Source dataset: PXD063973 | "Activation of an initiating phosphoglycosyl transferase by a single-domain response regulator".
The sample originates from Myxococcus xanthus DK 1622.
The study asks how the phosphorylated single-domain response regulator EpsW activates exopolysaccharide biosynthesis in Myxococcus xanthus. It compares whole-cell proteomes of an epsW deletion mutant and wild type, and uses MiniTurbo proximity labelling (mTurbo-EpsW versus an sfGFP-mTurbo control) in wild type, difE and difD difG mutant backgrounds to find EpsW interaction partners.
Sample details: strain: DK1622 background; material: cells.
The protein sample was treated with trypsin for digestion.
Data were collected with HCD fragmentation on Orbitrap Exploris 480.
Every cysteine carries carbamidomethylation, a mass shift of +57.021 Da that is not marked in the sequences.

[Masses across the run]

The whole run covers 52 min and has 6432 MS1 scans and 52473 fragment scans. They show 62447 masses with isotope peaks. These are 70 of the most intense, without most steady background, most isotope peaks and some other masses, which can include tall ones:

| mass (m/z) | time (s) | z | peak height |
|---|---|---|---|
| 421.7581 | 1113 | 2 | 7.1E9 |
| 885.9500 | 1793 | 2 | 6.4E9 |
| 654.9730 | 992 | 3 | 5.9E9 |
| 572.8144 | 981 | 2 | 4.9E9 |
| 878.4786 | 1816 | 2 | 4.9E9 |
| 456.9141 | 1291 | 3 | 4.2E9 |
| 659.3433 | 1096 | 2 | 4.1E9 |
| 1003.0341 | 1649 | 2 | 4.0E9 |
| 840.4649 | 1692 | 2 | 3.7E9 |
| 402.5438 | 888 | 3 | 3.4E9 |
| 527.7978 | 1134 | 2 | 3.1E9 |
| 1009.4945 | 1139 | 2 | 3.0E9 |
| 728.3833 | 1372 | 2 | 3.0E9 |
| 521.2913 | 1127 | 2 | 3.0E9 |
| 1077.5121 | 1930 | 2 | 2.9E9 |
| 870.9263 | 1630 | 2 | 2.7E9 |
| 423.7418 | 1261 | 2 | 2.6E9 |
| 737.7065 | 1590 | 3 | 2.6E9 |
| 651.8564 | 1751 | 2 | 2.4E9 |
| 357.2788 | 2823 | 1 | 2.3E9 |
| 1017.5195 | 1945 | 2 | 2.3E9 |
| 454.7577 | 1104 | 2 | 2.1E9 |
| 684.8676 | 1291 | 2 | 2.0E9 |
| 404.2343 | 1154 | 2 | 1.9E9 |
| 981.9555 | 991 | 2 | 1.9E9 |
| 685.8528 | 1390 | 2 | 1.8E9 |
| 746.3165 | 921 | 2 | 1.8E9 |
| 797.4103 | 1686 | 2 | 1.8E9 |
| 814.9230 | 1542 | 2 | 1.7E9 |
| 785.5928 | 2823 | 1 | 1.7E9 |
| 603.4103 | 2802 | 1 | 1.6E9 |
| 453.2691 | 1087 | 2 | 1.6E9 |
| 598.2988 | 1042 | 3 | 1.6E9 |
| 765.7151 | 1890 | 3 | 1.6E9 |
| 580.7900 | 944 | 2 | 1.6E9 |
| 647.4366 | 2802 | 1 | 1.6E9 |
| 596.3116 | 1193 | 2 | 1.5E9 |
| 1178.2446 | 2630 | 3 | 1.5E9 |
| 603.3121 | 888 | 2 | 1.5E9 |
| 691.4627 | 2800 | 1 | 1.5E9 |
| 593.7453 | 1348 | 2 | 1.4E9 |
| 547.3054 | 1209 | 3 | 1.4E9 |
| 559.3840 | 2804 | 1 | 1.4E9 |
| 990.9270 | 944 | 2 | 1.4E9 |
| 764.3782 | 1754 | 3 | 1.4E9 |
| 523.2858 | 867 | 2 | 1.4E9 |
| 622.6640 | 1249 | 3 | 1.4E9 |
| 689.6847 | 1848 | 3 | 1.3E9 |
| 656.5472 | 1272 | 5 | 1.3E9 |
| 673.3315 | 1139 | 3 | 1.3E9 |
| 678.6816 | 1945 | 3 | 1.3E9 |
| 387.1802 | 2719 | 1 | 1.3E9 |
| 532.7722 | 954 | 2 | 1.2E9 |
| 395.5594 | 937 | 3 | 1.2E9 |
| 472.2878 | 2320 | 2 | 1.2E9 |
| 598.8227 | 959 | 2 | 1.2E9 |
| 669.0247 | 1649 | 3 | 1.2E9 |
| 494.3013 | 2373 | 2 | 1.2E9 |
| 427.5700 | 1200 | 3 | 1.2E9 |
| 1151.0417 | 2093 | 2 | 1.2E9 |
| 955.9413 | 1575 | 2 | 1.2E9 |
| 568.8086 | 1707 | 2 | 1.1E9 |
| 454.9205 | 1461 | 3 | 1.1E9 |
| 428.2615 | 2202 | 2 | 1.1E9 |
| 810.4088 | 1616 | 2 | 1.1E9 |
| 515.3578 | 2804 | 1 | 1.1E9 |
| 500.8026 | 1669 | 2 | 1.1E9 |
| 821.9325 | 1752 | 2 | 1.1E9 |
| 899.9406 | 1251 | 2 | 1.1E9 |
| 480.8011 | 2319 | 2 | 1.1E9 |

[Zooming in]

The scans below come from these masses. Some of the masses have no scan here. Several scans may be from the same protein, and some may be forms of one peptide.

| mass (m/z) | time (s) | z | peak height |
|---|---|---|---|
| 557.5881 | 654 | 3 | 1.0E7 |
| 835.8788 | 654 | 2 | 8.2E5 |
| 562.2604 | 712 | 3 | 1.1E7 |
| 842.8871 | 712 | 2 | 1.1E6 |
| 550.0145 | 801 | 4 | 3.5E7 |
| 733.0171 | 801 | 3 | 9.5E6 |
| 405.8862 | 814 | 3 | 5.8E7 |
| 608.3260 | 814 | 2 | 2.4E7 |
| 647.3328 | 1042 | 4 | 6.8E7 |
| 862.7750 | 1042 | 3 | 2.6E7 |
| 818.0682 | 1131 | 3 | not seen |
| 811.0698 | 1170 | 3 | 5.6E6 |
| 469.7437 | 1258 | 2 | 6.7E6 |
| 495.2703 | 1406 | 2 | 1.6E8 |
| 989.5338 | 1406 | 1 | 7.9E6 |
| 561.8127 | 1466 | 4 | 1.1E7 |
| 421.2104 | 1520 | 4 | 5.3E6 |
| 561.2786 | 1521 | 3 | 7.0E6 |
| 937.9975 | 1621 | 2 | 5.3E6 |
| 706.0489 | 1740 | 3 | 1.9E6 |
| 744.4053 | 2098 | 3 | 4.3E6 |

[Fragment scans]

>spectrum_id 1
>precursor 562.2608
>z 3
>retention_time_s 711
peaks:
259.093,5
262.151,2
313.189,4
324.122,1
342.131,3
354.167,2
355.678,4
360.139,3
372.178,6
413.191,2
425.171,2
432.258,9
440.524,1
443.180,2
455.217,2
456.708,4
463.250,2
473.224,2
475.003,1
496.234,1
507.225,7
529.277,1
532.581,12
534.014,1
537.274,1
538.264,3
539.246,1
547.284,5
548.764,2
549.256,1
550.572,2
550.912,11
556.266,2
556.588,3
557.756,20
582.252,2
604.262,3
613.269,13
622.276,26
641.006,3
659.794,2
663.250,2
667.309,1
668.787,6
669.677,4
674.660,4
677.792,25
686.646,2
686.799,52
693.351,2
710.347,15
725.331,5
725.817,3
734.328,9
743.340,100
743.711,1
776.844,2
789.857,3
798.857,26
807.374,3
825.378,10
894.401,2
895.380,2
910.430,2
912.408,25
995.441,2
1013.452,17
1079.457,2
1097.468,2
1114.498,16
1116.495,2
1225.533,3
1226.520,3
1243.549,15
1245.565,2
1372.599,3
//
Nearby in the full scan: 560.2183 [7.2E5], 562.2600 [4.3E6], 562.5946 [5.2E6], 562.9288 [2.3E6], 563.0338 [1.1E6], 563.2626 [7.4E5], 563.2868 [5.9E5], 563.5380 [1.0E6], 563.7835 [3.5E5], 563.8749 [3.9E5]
Plausible peptides: unknown

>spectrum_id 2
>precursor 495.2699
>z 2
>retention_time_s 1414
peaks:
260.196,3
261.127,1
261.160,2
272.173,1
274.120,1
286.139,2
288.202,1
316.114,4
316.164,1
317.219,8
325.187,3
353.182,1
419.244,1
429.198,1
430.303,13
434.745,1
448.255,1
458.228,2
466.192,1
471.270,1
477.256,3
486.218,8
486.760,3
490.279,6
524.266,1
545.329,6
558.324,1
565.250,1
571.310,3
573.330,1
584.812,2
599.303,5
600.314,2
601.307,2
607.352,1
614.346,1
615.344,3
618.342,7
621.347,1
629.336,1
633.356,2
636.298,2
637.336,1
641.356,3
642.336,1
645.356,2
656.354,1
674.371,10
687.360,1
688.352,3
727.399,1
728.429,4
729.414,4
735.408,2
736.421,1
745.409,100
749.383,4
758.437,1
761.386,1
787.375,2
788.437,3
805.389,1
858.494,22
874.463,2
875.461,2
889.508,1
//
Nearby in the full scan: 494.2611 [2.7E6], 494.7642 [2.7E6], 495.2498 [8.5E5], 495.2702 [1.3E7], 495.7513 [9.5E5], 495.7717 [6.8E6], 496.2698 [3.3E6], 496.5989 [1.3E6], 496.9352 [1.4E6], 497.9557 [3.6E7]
Plausible peptides:
#1 MIAEDLGIK: high, 99%
Protein: Chaperonin GroEL 2 (groEL2, Q1D2S1)
Peak annotations: 260.196 [y2], 286.139 [int(DLG)], 316.114 [int(AED)], 317.219 [y3], 429.198 [int(IAED)], 430.303 [y4], 486.760 [p-NH3++], 545.329 [y5], 656.354 [y6-H2O], 674.371 [y6], 727.399 [y7-H2O], 745.409 [y7], 858.494 [y8]

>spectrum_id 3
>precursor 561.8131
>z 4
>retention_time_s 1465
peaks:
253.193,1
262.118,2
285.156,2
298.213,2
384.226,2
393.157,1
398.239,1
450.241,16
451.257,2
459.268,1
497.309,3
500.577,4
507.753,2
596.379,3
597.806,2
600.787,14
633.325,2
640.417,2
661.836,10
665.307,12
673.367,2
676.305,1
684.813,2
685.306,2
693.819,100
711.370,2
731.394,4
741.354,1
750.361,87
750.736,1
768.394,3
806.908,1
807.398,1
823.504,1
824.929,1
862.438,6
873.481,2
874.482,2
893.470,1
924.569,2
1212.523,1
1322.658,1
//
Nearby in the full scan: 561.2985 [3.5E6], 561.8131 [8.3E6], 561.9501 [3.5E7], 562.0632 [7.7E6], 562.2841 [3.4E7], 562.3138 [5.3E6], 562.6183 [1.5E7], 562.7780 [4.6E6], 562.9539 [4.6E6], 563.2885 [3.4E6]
Plausible peptides:
#1 LVGGVAVINVGAATETEMKEKK: fairly high, 90%
Protein: Chaperonin GroEL 2 (groEL2, Q1D2S1) (or a close relative)
Peak annotations: 497.309 [b6], 596.379 [b7], 597.806 [y10++], 633.325 [y11++], 661.836 [y12++], 711.370 [y13++], 768.394 [y14++], 823.504 [b9], 824.929 [y15++], 893.470 [y7], 1322.658 [y12]

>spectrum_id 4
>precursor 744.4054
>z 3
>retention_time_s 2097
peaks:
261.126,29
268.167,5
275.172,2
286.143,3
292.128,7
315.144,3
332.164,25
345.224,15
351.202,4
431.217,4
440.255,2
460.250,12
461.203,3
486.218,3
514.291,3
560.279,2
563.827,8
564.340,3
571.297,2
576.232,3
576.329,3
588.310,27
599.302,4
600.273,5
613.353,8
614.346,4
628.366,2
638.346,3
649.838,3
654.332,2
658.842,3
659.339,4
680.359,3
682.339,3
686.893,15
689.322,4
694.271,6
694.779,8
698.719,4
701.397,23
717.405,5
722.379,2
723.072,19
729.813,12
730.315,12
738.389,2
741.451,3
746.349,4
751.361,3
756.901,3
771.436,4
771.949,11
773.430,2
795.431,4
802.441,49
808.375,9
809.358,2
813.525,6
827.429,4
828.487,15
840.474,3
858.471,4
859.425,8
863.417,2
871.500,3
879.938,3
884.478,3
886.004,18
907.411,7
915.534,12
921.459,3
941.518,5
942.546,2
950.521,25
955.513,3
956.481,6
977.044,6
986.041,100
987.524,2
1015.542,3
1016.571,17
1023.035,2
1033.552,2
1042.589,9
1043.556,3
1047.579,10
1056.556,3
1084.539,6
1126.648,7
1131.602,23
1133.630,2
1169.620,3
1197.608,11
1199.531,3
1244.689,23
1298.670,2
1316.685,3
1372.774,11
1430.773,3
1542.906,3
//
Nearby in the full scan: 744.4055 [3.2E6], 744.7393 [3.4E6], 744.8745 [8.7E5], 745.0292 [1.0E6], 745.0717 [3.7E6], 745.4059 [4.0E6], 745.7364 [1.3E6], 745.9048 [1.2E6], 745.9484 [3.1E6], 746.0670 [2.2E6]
Plausible peptides:
#1 M[+15.9949]IAEDLGIKLDTITLQDLGR: high, 99%
Protein: Chaperonin GroEL 2 (groEL2, Q1D2S1)
Peak annotations: 261.126 [b2], 268.167 [b3-CH4SO], 286.143 [y5-NH3++], 332.164 [b3], 345.224 [y3], 351.202 [y6++], 431.217 [int(DTIT)], 460.250 [y4], 461.203 [b4], 576.232 [b5], 588.310 [y5], 599.302 [b11-H2O++], 649.838 [b12-H2O++], 658.842 [b12++], 659.339 [b12++ M+1], 682.339 [b7-CH4SO], 686.893 [y12++], 689.322 [b6], 701.397 [y6], 723.072 [p-CH4SO+++], 738.389 [p-H2O+++], 746.349 [b7], 756.901 [b14-H2O++], 771.949 [y14++], 795.431 [b8-CH4SO], 802.441 [y7], 828.487 [y15++], 859.425 [b8], 886.004 [y16++], 915.534 [y8], 941.518 [y17-H2O++], 950.521 [y17++], 977.044 [y18-H2O++], 986.041 [y18++], 987.524 [b9], 1016.571 [y9], 1042.589 [y19++], 1131.602 [y10], 1197.608 [b11-H2O], 1244.689 [y11], 1298.670 [b12-H2O], 1316.685 [b12], 1372.774 [y12], 1542.906 [y14]

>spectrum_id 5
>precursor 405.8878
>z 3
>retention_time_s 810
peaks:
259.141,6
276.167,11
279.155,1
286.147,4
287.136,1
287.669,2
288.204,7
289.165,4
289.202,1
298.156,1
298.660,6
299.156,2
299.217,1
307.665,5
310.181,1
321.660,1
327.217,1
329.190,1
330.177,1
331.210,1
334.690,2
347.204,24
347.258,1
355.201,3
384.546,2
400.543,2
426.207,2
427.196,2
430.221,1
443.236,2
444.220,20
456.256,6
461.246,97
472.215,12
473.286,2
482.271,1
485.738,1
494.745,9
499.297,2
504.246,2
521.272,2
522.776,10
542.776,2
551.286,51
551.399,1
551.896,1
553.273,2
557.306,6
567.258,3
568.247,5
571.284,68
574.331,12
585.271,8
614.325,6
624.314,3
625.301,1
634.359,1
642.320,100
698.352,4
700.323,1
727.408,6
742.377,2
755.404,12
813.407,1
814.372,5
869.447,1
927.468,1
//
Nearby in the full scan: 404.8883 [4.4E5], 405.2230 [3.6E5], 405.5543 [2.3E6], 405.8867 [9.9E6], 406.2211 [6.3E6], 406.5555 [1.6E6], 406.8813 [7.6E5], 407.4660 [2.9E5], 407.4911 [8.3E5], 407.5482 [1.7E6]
Plausible peptides:
#1 ARVEDALNATR: high, 99%
Protein: Chaperonin GroEL 2 (groEL2, Q1D2S1)
Peak annotations: 259.141 [y2-NH3], 276.167 [y2], 279.155 [y5-NH3++], 286.147 [b5++], 287.136 [int(NAT)], 287.669 [y5++], 299.217 [a3], 321.660 [b6++], 327.217 [b3], 329.190 [y3-H2O], 330.177 [y3-NH3], 347.204 [y3], 443.236 [y4-H2O], 444.220 [y4-NH3], 456.256 [b4], 461.246 [y4], 521.272 [b10++], 553.273 [b5-H2O], 557.306 [y5-NH3], 571.284 [b5], 574.331 [y5], 614.325 [a6], 624.314 [b6-H2O], 642.320 [b6], 727.408 [a7], 742.377 [y7-H2O], 755.404 [b7], 869.447 [b8]

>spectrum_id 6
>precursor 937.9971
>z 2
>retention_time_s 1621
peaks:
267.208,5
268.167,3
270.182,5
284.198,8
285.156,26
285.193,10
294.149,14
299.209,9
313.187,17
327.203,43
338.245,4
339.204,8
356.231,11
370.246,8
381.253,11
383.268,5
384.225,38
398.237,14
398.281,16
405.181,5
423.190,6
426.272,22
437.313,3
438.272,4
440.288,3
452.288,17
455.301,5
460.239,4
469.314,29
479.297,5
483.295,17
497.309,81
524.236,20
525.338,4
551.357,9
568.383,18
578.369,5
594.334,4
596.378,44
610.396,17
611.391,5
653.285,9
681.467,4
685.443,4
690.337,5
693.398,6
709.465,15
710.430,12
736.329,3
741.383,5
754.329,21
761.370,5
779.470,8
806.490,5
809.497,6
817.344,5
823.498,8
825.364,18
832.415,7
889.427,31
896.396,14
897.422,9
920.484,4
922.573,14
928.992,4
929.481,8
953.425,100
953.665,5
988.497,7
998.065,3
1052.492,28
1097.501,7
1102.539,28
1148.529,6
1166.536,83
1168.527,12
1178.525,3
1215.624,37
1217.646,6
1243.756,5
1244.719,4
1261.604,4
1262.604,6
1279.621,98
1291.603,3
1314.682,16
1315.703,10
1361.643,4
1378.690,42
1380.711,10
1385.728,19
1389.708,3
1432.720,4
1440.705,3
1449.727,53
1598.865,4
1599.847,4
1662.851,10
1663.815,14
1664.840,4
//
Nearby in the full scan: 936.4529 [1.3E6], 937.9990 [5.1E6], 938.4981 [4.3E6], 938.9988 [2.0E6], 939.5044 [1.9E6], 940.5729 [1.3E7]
Compared with scan 3, this peptide measures about 369.24 Da lighter. The peaks in common include scan 3's b6, b7 and b9. Moved by the same mass: scan 3's y7 to 524.236 (y4 here), y12 to 953.425 (y9 here).
Plausible peptides:
#1 LVGGVAVINVGAATETEM[+15.9949]K: high, 99%
Protein: Chaperonin GroEL 2 (groEL2, Q1D2S1) (or a close relative)
Peak annotations: 270.182 [b3], 284.198 [int(AVI)], 285.156 [int(GGVA)], 294.149 [y2], 299.209 [a4], 313.187 [int(VGGV)], 327.203 [b4], 383.268 [int(VAVI)], 384.225 [int(INVG)], 398.237 [int(AVIN)], 405.181 [y3-H2O], 423.190 [y3], 426.272 [b5], 460.239 [y4-CH4SO], 469.314 [a6], 479.297 [b6-H2O], 497.309 [b6], 524.236 [y4], 568.383 [a7], 578.369 [b7-H2O], 596.378 [b7], 653.285 [y5], 681.467 [a8], 709.465 [b8], 754.329 [y6], 761.370 [y7-CH4SO], 823.498 [b9], 825.364 [y7], 889.427 [y9-CH4SO], 896.396 [y8], 922.573 [b10], 928.992 [p-H2O++], 929.481 [p-NH3++], 953.425 [y9], 988.497 [y10-CH4SO], 1052.492 [y10], 1102.539 [y11-CH4SO], 1148.529 [y11-H2O], 1166.536 [y11], 1215.624 [y12-CH4SO], 1261.604 [y12-H2O], 1262.604 [y12-NH3], 1279.621 [y12], 1378.690 [y13], 1385.728 [y14-CH4SO], 1449.727 [y14], 1662.851 [y17]

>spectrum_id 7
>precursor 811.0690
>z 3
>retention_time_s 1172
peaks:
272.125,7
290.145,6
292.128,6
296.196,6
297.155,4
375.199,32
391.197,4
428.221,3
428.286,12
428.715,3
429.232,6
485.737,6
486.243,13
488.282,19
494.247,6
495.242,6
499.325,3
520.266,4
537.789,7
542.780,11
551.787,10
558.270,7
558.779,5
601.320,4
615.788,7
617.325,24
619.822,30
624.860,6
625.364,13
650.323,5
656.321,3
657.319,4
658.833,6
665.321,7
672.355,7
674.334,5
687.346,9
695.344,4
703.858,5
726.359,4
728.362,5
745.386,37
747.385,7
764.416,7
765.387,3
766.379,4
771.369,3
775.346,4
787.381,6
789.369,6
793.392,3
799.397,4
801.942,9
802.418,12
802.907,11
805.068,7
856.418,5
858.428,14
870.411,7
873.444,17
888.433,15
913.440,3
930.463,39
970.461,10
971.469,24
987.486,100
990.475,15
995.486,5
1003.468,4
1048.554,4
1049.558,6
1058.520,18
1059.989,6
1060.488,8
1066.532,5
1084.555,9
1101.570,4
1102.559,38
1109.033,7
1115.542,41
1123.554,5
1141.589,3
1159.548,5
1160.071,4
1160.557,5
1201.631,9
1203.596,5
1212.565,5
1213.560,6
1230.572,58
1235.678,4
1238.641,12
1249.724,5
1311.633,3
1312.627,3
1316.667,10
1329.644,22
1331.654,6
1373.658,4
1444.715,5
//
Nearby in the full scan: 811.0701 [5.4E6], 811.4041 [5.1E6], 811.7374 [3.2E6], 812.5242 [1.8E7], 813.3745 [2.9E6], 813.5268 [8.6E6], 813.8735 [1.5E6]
Plausible peptides:
#1 ITVDKDN[+0.9840]TTIVDGAGGQQEIEAR: high, 99%
Protein: Chaperonin GroEL 2 (groEL2, Q1D2S1)
Peak annotations: 272.125 [int(VDG)], 296.196 [b3-H2O], 375.199 [y3], 428.221 [y7-H2O++], 428.715 [y7-NH3++], 429.232 [b4], 485.737 [y9-NH3++], 486.243 [b9-H2O++], 488.282 [y4], 494.247 [y9++], 495.242 [b9++], 542.780 [b10-H2O++], 551.787 [b10++], 558.270 [y11++], 601.320 [b11++], 615.788 [y12++], 617.325 [y5], 650.323 [b12-NH3++], 656.321 [y13-H2O++], 658.833 [b12++], 665.321 [y13++], 672.355 [b6], 687.346 [b13++], 728.362 [y6-NH3], 745.386 [y6], 771.369 [b16-NH3++], 787.381 [b7], 805.068 [p-H2O+++], 856.418 [y7-NH3], 870.411 [b8-H2O], 873.444 [y7], 888.433 [b8], 913.440 [y8-NH3], 930.463 [y8], 970.461 [y9-NH3], 971.469 [b9-H2O], 987.486 [y9], 1058.520 [y10], 1084.555 [b10-H2O], 1102.559 [b10], 1109.033 [y21++], 1115.542 [y11], 1159.548 [y22++], 1201.631 [b11], 1212.565 [y12-H2O], 1213.560 [y12-H2O M+1], 1230.572 [y12], 1311.633 [y13-H2O], 1312.627 [y13-NH3], 1316.667 [b12], 1329.644 [y13], 1444.715 [b14]

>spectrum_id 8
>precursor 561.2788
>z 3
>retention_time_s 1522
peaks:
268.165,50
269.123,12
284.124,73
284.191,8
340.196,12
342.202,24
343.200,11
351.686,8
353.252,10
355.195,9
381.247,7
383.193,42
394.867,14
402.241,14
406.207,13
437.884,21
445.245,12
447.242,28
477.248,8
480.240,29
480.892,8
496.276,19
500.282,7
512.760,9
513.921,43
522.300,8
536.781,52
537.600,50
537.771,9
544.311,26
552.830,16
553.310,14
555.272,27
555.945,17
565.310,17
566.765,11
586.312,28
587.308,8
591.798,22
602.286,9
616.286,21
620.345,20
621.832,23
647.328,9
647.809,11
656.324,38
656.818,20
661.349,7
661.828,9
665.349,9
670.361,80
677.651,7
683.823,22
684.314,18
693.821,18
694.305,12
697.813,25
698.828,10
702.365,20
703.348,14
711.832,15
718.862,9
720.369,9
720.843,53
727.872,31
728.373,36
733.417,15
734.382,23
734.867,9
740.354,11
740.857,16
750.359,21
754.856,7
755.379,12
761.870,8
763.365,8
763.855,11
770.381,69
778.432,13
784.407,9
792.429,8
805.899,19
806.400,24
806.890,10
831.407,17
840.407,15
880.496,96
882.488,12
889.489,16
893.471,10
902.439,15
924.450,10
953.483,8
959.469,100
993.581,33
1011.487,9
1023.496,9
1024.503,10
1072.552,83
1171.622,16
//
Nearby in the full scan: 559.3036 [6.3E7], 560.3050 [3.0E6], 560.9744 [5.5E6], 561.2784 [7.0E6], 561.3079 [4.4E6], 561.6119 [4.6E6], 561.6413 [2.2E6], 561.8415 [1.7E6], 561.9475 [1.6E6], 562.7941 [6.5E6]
Plausible peptides:
#1 AAVEEGVVPGGGVAYIR with a calcium ion in place of two protons (+37.947 Da) (unlocalised): fairly high, 90%
Protein: Chaperonin GroEL 2 (groEL2, Q1D2S1)
Peak annotations: 445.245 [y9++], 513.921 [y15+++], 522.300 [y4], 537.600 [y16+++], 544.311 [y11++], 555.272 [p-H2O+++], 647.328 [y13-H2O++], 647.809 [y13-NH3++], 656.324 [y13++], 711.832 [y14-H2O++], 720.843 [y14++], 761.870 [y15-NH3++], 770.381 [y15++], 792.429 [y8], 805.899 [y16++], 806.400 [y16++ M+1], 889.489 [y9]

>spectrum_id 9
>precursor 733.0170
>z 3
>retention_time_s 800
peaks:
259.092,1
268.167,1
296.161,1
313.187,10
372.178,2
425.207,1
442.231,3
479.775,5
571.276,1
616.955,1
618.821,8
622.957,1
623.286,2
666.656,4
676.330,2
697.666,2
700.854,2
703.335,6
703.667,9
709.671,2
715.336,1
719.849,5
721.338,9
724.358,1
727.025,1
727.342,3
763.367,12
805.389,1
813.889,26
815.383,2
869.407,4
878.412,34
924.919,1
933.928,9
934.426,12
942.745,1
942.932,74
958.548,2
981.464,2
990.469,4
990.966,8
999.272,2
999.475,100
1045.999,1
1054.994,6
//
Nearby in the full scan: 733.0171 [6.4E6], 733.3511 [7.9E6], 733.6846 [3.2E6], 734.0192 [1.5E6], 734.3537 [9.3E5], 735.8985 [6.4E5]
Plausible peptides:
#1 AQIEETSSDYDREKLQER: high, 99%
Protein: Chaperonin GroEL 2 (groEL2, Q1D2S1)
Peak annotations: 259.092 [int(EE)], 296.161 [b3-NH3], 313.187 [b3], 372.178 [int(IEE)], 425.207 [b4-NH3], 442.231 [b4], 479.775 [y7++], 571.276 [b5], 618.821 [y9++], 666.656 [y16+++], 676.330 [y10++], 719.849 [y11++], 727.342 [p-NH3+++], 763.367 [y12++], 813.889 [y13++], 869.407 [y14-H2O++], 878.412 [y14++], 933.928 [y15-H2O++], 934.426 [y15-NH3++], 942.932 [y15++], 958.548 [y7], 990.469 [y16-H2O++], 990.966 [y16-NH3++], 999.475 [y16++], 1054.994 [y17-NH3++]

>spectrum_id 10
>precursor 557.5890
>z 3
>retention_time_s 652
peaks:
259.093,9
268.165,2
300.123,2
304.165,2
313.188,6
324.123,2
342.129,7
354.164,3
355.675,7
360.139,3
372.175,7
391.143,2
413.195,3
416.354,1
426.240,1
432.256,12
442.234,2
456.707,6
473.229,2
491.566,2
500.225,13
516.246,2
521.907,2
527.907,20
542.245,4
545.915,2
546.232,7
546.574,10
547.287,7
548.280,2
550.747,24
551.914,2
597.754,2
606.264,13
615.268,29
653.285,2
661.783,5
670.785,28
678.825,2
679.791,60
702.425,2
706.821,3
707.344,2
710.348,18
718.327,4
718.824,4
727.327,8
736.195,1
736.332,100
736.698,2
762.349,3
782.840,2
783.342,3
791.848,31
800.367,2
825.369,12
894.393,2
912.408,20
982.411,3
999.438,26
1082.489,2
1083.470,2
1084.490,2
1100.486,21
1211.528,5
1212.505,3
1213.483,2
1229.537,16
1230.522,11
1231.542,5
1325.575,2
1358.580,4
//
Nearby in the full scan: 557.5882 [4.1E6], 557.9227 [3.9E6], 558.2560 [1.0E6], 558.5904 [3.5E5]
Against scan 9, this peptide measures about 526.28 Da lighter. Recurring here: that scan's b3 and b4. Shifted by that mass, divided by the ion's charge: scan 9's y7 to 432.256 (y3 here), y9++ to 355.675 (y5++ here), y10++ to 413.195 (y6++ here), y11++ to 456.707 (y7++ here), y12++ to 500.225 (y8++ here).
Plausible peptides:
#1 AQIEETSSDYDREK: high, 99%
Protein: Chaperonin GroEL 2 (groEL2, Q1D2S1)
Peak annotations: 259.093 [int(EE)], 313.188 [b3], 342.129 [int(EET-H2O)], 354.164 [int(IEE-H2O)], 355.675 [y5++], 360.139 [int(EET)], 372.175 [int(IEE)], 413.195 [y6++], 432.256 [y3], 442.234 [b4], 456.707 [y7++], 500.225 [y8++], 547.287 [y4], 550.747 [y9++], 551.914 [p-NH3+++], 606.264 [y10-H2O++], 615.268 [y10++], 670.785 [y11-H2O++], 679.791 [y11++], 710.348 [y5], 727.327 [y12-H2O++], 736.332 [y12++], 791.848 [y13-NH3++], 800.367 [y13++], 825.369 [y6], 894.393 [y7-H2O], 912.408 [y7], 982.411 [y8-NH3], 999.438 [y8], 1082.489 [y9-H2O], 1083.470 [y9-NH3], 1100.486 [y9], 1211.528 [y10-H2O], 1212.505 [y10-NH3], 1229.537 [y10], 1358.580 [y11]

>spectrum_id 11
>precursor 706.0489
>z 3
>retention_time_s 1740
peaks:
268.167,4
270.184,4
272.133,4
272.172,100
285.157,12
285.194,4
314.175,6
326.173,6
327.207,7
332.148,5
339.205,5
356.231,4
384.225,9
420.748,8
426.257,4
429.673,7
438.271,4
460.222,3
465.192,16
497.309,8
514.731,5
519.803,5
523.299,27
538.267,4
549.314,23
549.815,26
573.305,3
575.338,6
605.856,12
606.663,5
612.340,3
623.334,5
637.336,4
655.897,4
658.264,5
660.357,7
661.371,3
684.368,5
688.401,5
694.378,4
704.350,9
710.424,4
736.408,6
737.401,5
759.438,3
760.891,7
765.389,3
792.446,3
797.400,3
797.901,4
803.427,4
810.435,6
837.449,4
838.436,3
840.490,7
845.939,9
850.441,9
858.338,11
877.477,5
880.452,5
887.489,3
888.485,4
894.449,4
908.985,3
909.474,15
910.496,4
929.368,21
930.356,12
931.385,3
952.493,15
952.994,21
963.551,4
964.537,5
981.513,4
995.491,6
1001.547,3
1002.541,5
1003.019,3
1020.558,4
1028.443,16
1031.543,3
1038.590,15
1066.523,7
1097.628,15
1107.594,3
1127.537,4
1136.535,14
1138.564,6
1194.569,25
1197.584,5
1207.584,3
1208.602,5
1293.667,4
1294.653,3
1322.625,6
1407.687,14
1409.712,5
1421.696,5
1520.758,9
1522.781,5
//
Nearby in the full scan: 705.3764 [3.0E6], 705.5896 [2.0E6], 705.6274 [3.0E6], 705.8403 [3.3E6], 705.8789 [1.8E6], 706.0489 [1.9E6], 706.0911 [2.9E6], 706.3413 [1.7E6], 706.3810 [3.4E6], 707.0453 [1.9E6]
Relative to scan 3, this peptide measures about 128.10 Da lighter. The peaks in common include that scan's b6. Moved by the same mass, divided by the ion's charge: scan 3's y7 to 765.389 (y6 here), y12 to 1194.569 (y11 here), y14++ to 704.350 (y13++ here), y15++ to 760.891 (y14++ here).
Plausible peptides:
#1 LVGGVAVINVGAATETEMKEK: high, 99%
Protein: Chaperonin GroEL 2 (groEL2, Q1D2S1) (or a close relative)
Peak annotations: 270.184 [b3], 327.207 [b4], 497.309 [b6], 704.350 [y13++], 760.891 [y14++], 765.389 [y6], 810.435 [y15++], 845.939 [y16++], 894.449 [y7], 952.493 [y19++], 952.994 [y19++ M+1], 995.491 [y8], 1066.523 [y9], 1194.569 [y11], 1293.667 [y12], 1407.687 [y13], 1520.758 [y14]
Probable co-eluting peptide: LDTAHVVNLGSEDGTVIPLGAVHPPPGR [z=4] - 538.267 [b5], 637.336 [b6], 736.408 [b7], 759.438 [y7], 887.489 [y9], 1020.558 [b10], 1097.628 [y11], 1107.594 [b11]

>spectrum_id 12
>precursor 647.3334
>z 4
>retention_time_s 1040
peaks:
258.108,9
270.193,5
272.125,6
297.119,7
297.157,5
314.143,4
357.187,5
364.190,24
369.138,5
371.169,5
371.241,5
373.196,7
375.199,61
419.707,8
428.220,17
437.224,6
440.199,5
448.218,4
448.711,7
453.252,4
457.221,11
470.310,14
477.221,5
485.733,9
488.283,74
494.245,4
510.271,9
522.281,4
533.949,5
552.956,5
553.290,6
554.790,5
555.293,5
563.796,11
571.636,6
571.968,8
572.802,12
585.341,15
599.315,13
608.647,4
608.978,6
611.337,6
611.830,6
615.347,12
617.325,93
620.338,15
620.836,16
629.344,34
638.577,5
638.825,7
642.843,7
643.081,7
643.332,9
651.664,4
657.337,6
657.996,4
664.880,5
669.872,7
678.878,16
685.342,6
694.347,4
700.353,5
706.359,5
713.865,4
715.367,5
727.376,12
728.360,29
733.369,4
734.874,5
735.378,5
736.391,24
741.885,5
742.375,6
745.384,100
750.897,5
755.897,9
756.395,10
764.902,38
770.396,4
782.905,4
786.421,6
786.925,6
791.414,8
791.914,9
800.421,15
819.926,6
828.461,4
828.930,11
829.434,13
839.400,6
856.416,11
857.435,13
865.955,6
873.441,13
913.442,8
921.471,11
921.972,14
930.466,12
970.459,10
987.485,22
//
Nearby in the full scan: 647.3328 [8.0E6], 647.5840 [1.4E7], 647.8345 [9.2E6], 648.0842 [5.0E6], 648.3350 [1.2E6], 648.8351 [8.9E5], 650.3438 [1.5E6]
Relative to scan 7, this peptide measures about 155.12 Da heavier. The peaks in common include scan 7's y3, y4, y5, y6, y7, y8, y9 and y9++. Shifted by that mass, divided by the ion's charge: scan 7's b9++ to 572.802 (b10++ here), b10++ to 629.344 (b11++ here), b11++ to 678.878 (b12++ here), b12++ to 736.391 (b13++ here), b13++ to 764.902 (b14++ here).
Plausible peptides:
#1 RITVDKDNTTIVDGAGGQQEIEAR: high, 99%
Protein: Chaperonin GroEL 2 (groEL2, Q1D2S1)
Peak annotations: 258.108 [int(QE)], 270.193 [b2], 272.125 [int(VDG)], 357.187 [y3-H2O], 364.190 [y6-H2O++], 371.169 [int(GGQQ)], 371.241 [b3], 373.196 [y6++], 375.199 [y3], 428.220 [y7-H2O++], 437.224 [y7++], 457.221 [y8-NH3++], 470.310 [b4], 485.733 [y9-NH3++], 488.283 [y4], 494.245 [y9++], 510.271 [b14+++], 522.281 [b9++], 533.949 [b15+++], 552.956 [b16+++], 553.290 [b16+++ M+1], 563.796 [b10-H2O++], 571.968 [b17+++], 572.802 [b10++], 585.341 [b5], 599.315 [y5-H2O], 617.325 [y5], 620.338 [b11-H2O++], 620.836 [b11-NH3++], 629.344 [b11++], 643.081 [p-NH3++++], 643.332 [p-NH3++++ M+1], 657.337 [b19+++], 669.872 [b12-H2O++], 678.878 [b12++], 700.353 [b20+++], 727.376 [y6-H2O], 728.360 [y6-NH3], 736.391 [b13++], 745.384 [y6], 755.897 [b14-H2O++], 756.395 [b14-NH3++], 764.902 [b14++], 791.414 [b15-H2O++], 791.914 [b15-NH3++], 800.421 [b15++], 819.926 [b16-H2O++], 828.461 [b7], 828.930 [b16++], 829.434 [b16++ M+1], 856.416 [y7-NH3], 857.435 [b17++], 873.441 [y7], 913.442 [y8-NH3], 921.471 [b18++], 921.972 [b18++ M+1], 930.466 [y8], 970.459 [y9-NH3], 987.485 [y9]

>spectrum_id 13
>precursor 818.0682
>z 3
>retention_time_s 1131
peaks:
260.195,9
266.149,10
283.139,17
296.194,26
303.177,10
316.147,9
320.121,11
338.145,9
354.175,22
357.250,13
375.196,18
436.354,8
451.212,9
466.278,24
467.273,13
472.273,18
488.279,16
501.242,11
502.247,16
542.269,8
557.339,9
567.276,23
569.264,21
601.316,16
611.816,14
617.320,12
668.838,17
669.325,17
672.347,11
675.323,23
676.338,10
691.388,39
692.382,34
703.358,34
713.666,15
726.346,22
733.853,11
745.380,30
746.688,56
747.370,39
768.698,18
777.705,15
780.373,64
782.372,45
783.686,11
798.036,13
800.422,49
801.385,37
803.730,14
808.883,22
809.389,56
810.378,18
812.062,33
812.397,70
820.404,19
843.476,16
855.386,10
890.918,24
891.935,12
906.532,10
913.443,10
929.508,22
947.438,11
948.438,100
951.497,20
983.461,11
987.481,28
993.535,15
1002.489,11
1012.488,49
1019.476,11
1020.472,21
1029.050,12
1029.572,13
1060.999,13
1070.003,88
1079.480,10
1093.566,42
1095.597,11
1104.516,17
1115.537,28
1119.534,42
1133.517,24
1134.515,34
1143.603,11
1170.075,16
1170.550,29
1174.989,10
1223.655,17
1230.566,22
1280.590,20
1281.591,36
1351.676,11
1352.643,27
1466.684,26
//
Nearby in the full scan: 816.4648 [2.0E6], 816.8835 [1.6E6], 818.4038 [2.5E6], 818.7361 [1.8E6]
Plausible peptides: no confident match

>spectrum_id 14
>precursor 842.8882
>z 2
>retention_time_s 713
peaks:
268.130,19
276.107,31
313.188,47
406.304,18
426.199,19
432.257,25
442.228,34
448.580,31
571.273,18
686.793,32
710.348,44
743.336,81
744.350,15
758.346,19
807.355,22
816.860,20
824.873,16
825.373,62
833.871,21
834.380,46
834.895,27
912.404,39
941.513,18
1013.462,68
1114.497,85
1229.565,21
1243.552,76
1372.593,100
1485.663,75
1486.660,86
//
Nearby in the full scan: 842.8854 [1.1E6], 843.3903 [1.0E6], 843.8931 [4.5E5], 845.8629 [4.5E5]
Plausible peptides: not identified

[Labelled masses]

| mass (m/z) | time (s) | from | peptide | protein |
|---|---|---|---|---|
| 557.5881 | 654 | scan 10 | AQIEETSSDYDREK | groEL2 |
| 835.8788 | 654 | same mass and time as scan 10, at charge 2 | AQIEETSSDYDREK | groEL2 |
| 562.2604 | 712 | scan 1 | unknown | - |
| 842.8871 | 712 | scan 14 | unknown | - |
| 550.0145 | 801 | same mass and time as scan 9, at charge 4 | AQIEETSSDYDREKLQER | groEL2 |
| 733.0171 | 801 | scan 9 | AQIEETSSDYDREKLQER | groEL2 |
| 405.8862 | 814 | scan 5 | ARVEDALNATR | groEL2 |
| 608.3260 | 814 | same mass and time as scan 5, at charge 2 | ARVEDALNATR | groEL2 |
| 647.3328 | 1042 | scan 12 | RITVDKDNTTIVDGAGGQQEIEAR | groEL2 |
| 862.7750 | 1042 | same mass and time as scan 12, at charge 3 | RITVDKDNTTIVDGAGGQQEIEAR | groEL2 |
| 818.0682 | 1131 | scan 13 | unknown | - |
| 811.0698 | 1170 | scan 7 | ITVDKDN[+0.9840]TTIVDGAGGQQEIEAR | groEL2 |
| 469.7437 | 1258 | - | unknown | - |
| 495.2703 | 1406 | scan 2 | MIAEDLGIK | groEL2 |
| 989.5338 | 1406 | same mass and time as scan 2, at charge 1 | MIAEDLGIK | groEL2 |
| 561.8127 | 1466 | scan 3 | LVGGVAVINVGAATETEMKEKK | groEL2 (or a close relative) |
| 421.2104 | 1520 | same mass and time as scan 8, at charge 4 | AAVEEGVVPGGGVAYIR with a calcium ion in place of two protons (+37.947 Da); the site is not settled | groEL2 |
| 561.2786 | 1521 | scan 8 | AAVEEGVVPGGGVAYIR with a calcium ion in place of two protons (+37.947 Da); the site is not settled | groEL2 |
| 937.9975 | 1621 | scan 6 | LVGGVAVINVGAATETEM[+15.9949]K | groEL2 (or a close relative) |
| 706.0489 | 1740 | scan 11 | LVGGVAVINVGAATETEMKEK | groEL2 (or a close relative) |
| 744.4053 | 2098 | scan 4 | M[+15.9949]IAEDLGIKLDTITLQDLGR | groEL2 |

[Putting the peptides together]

- Scans 2, 3, 4, 5, 6, 7, 8, 9, 10, 11 and 12: 11 peptides of Chaperonin GroEL 2 (groEL2, Q1D2S1). These scans cover residues 299-318, 321-344, 350-367 and 371-420 of its 549 residues. 3 of the peptides could also come from a close relative.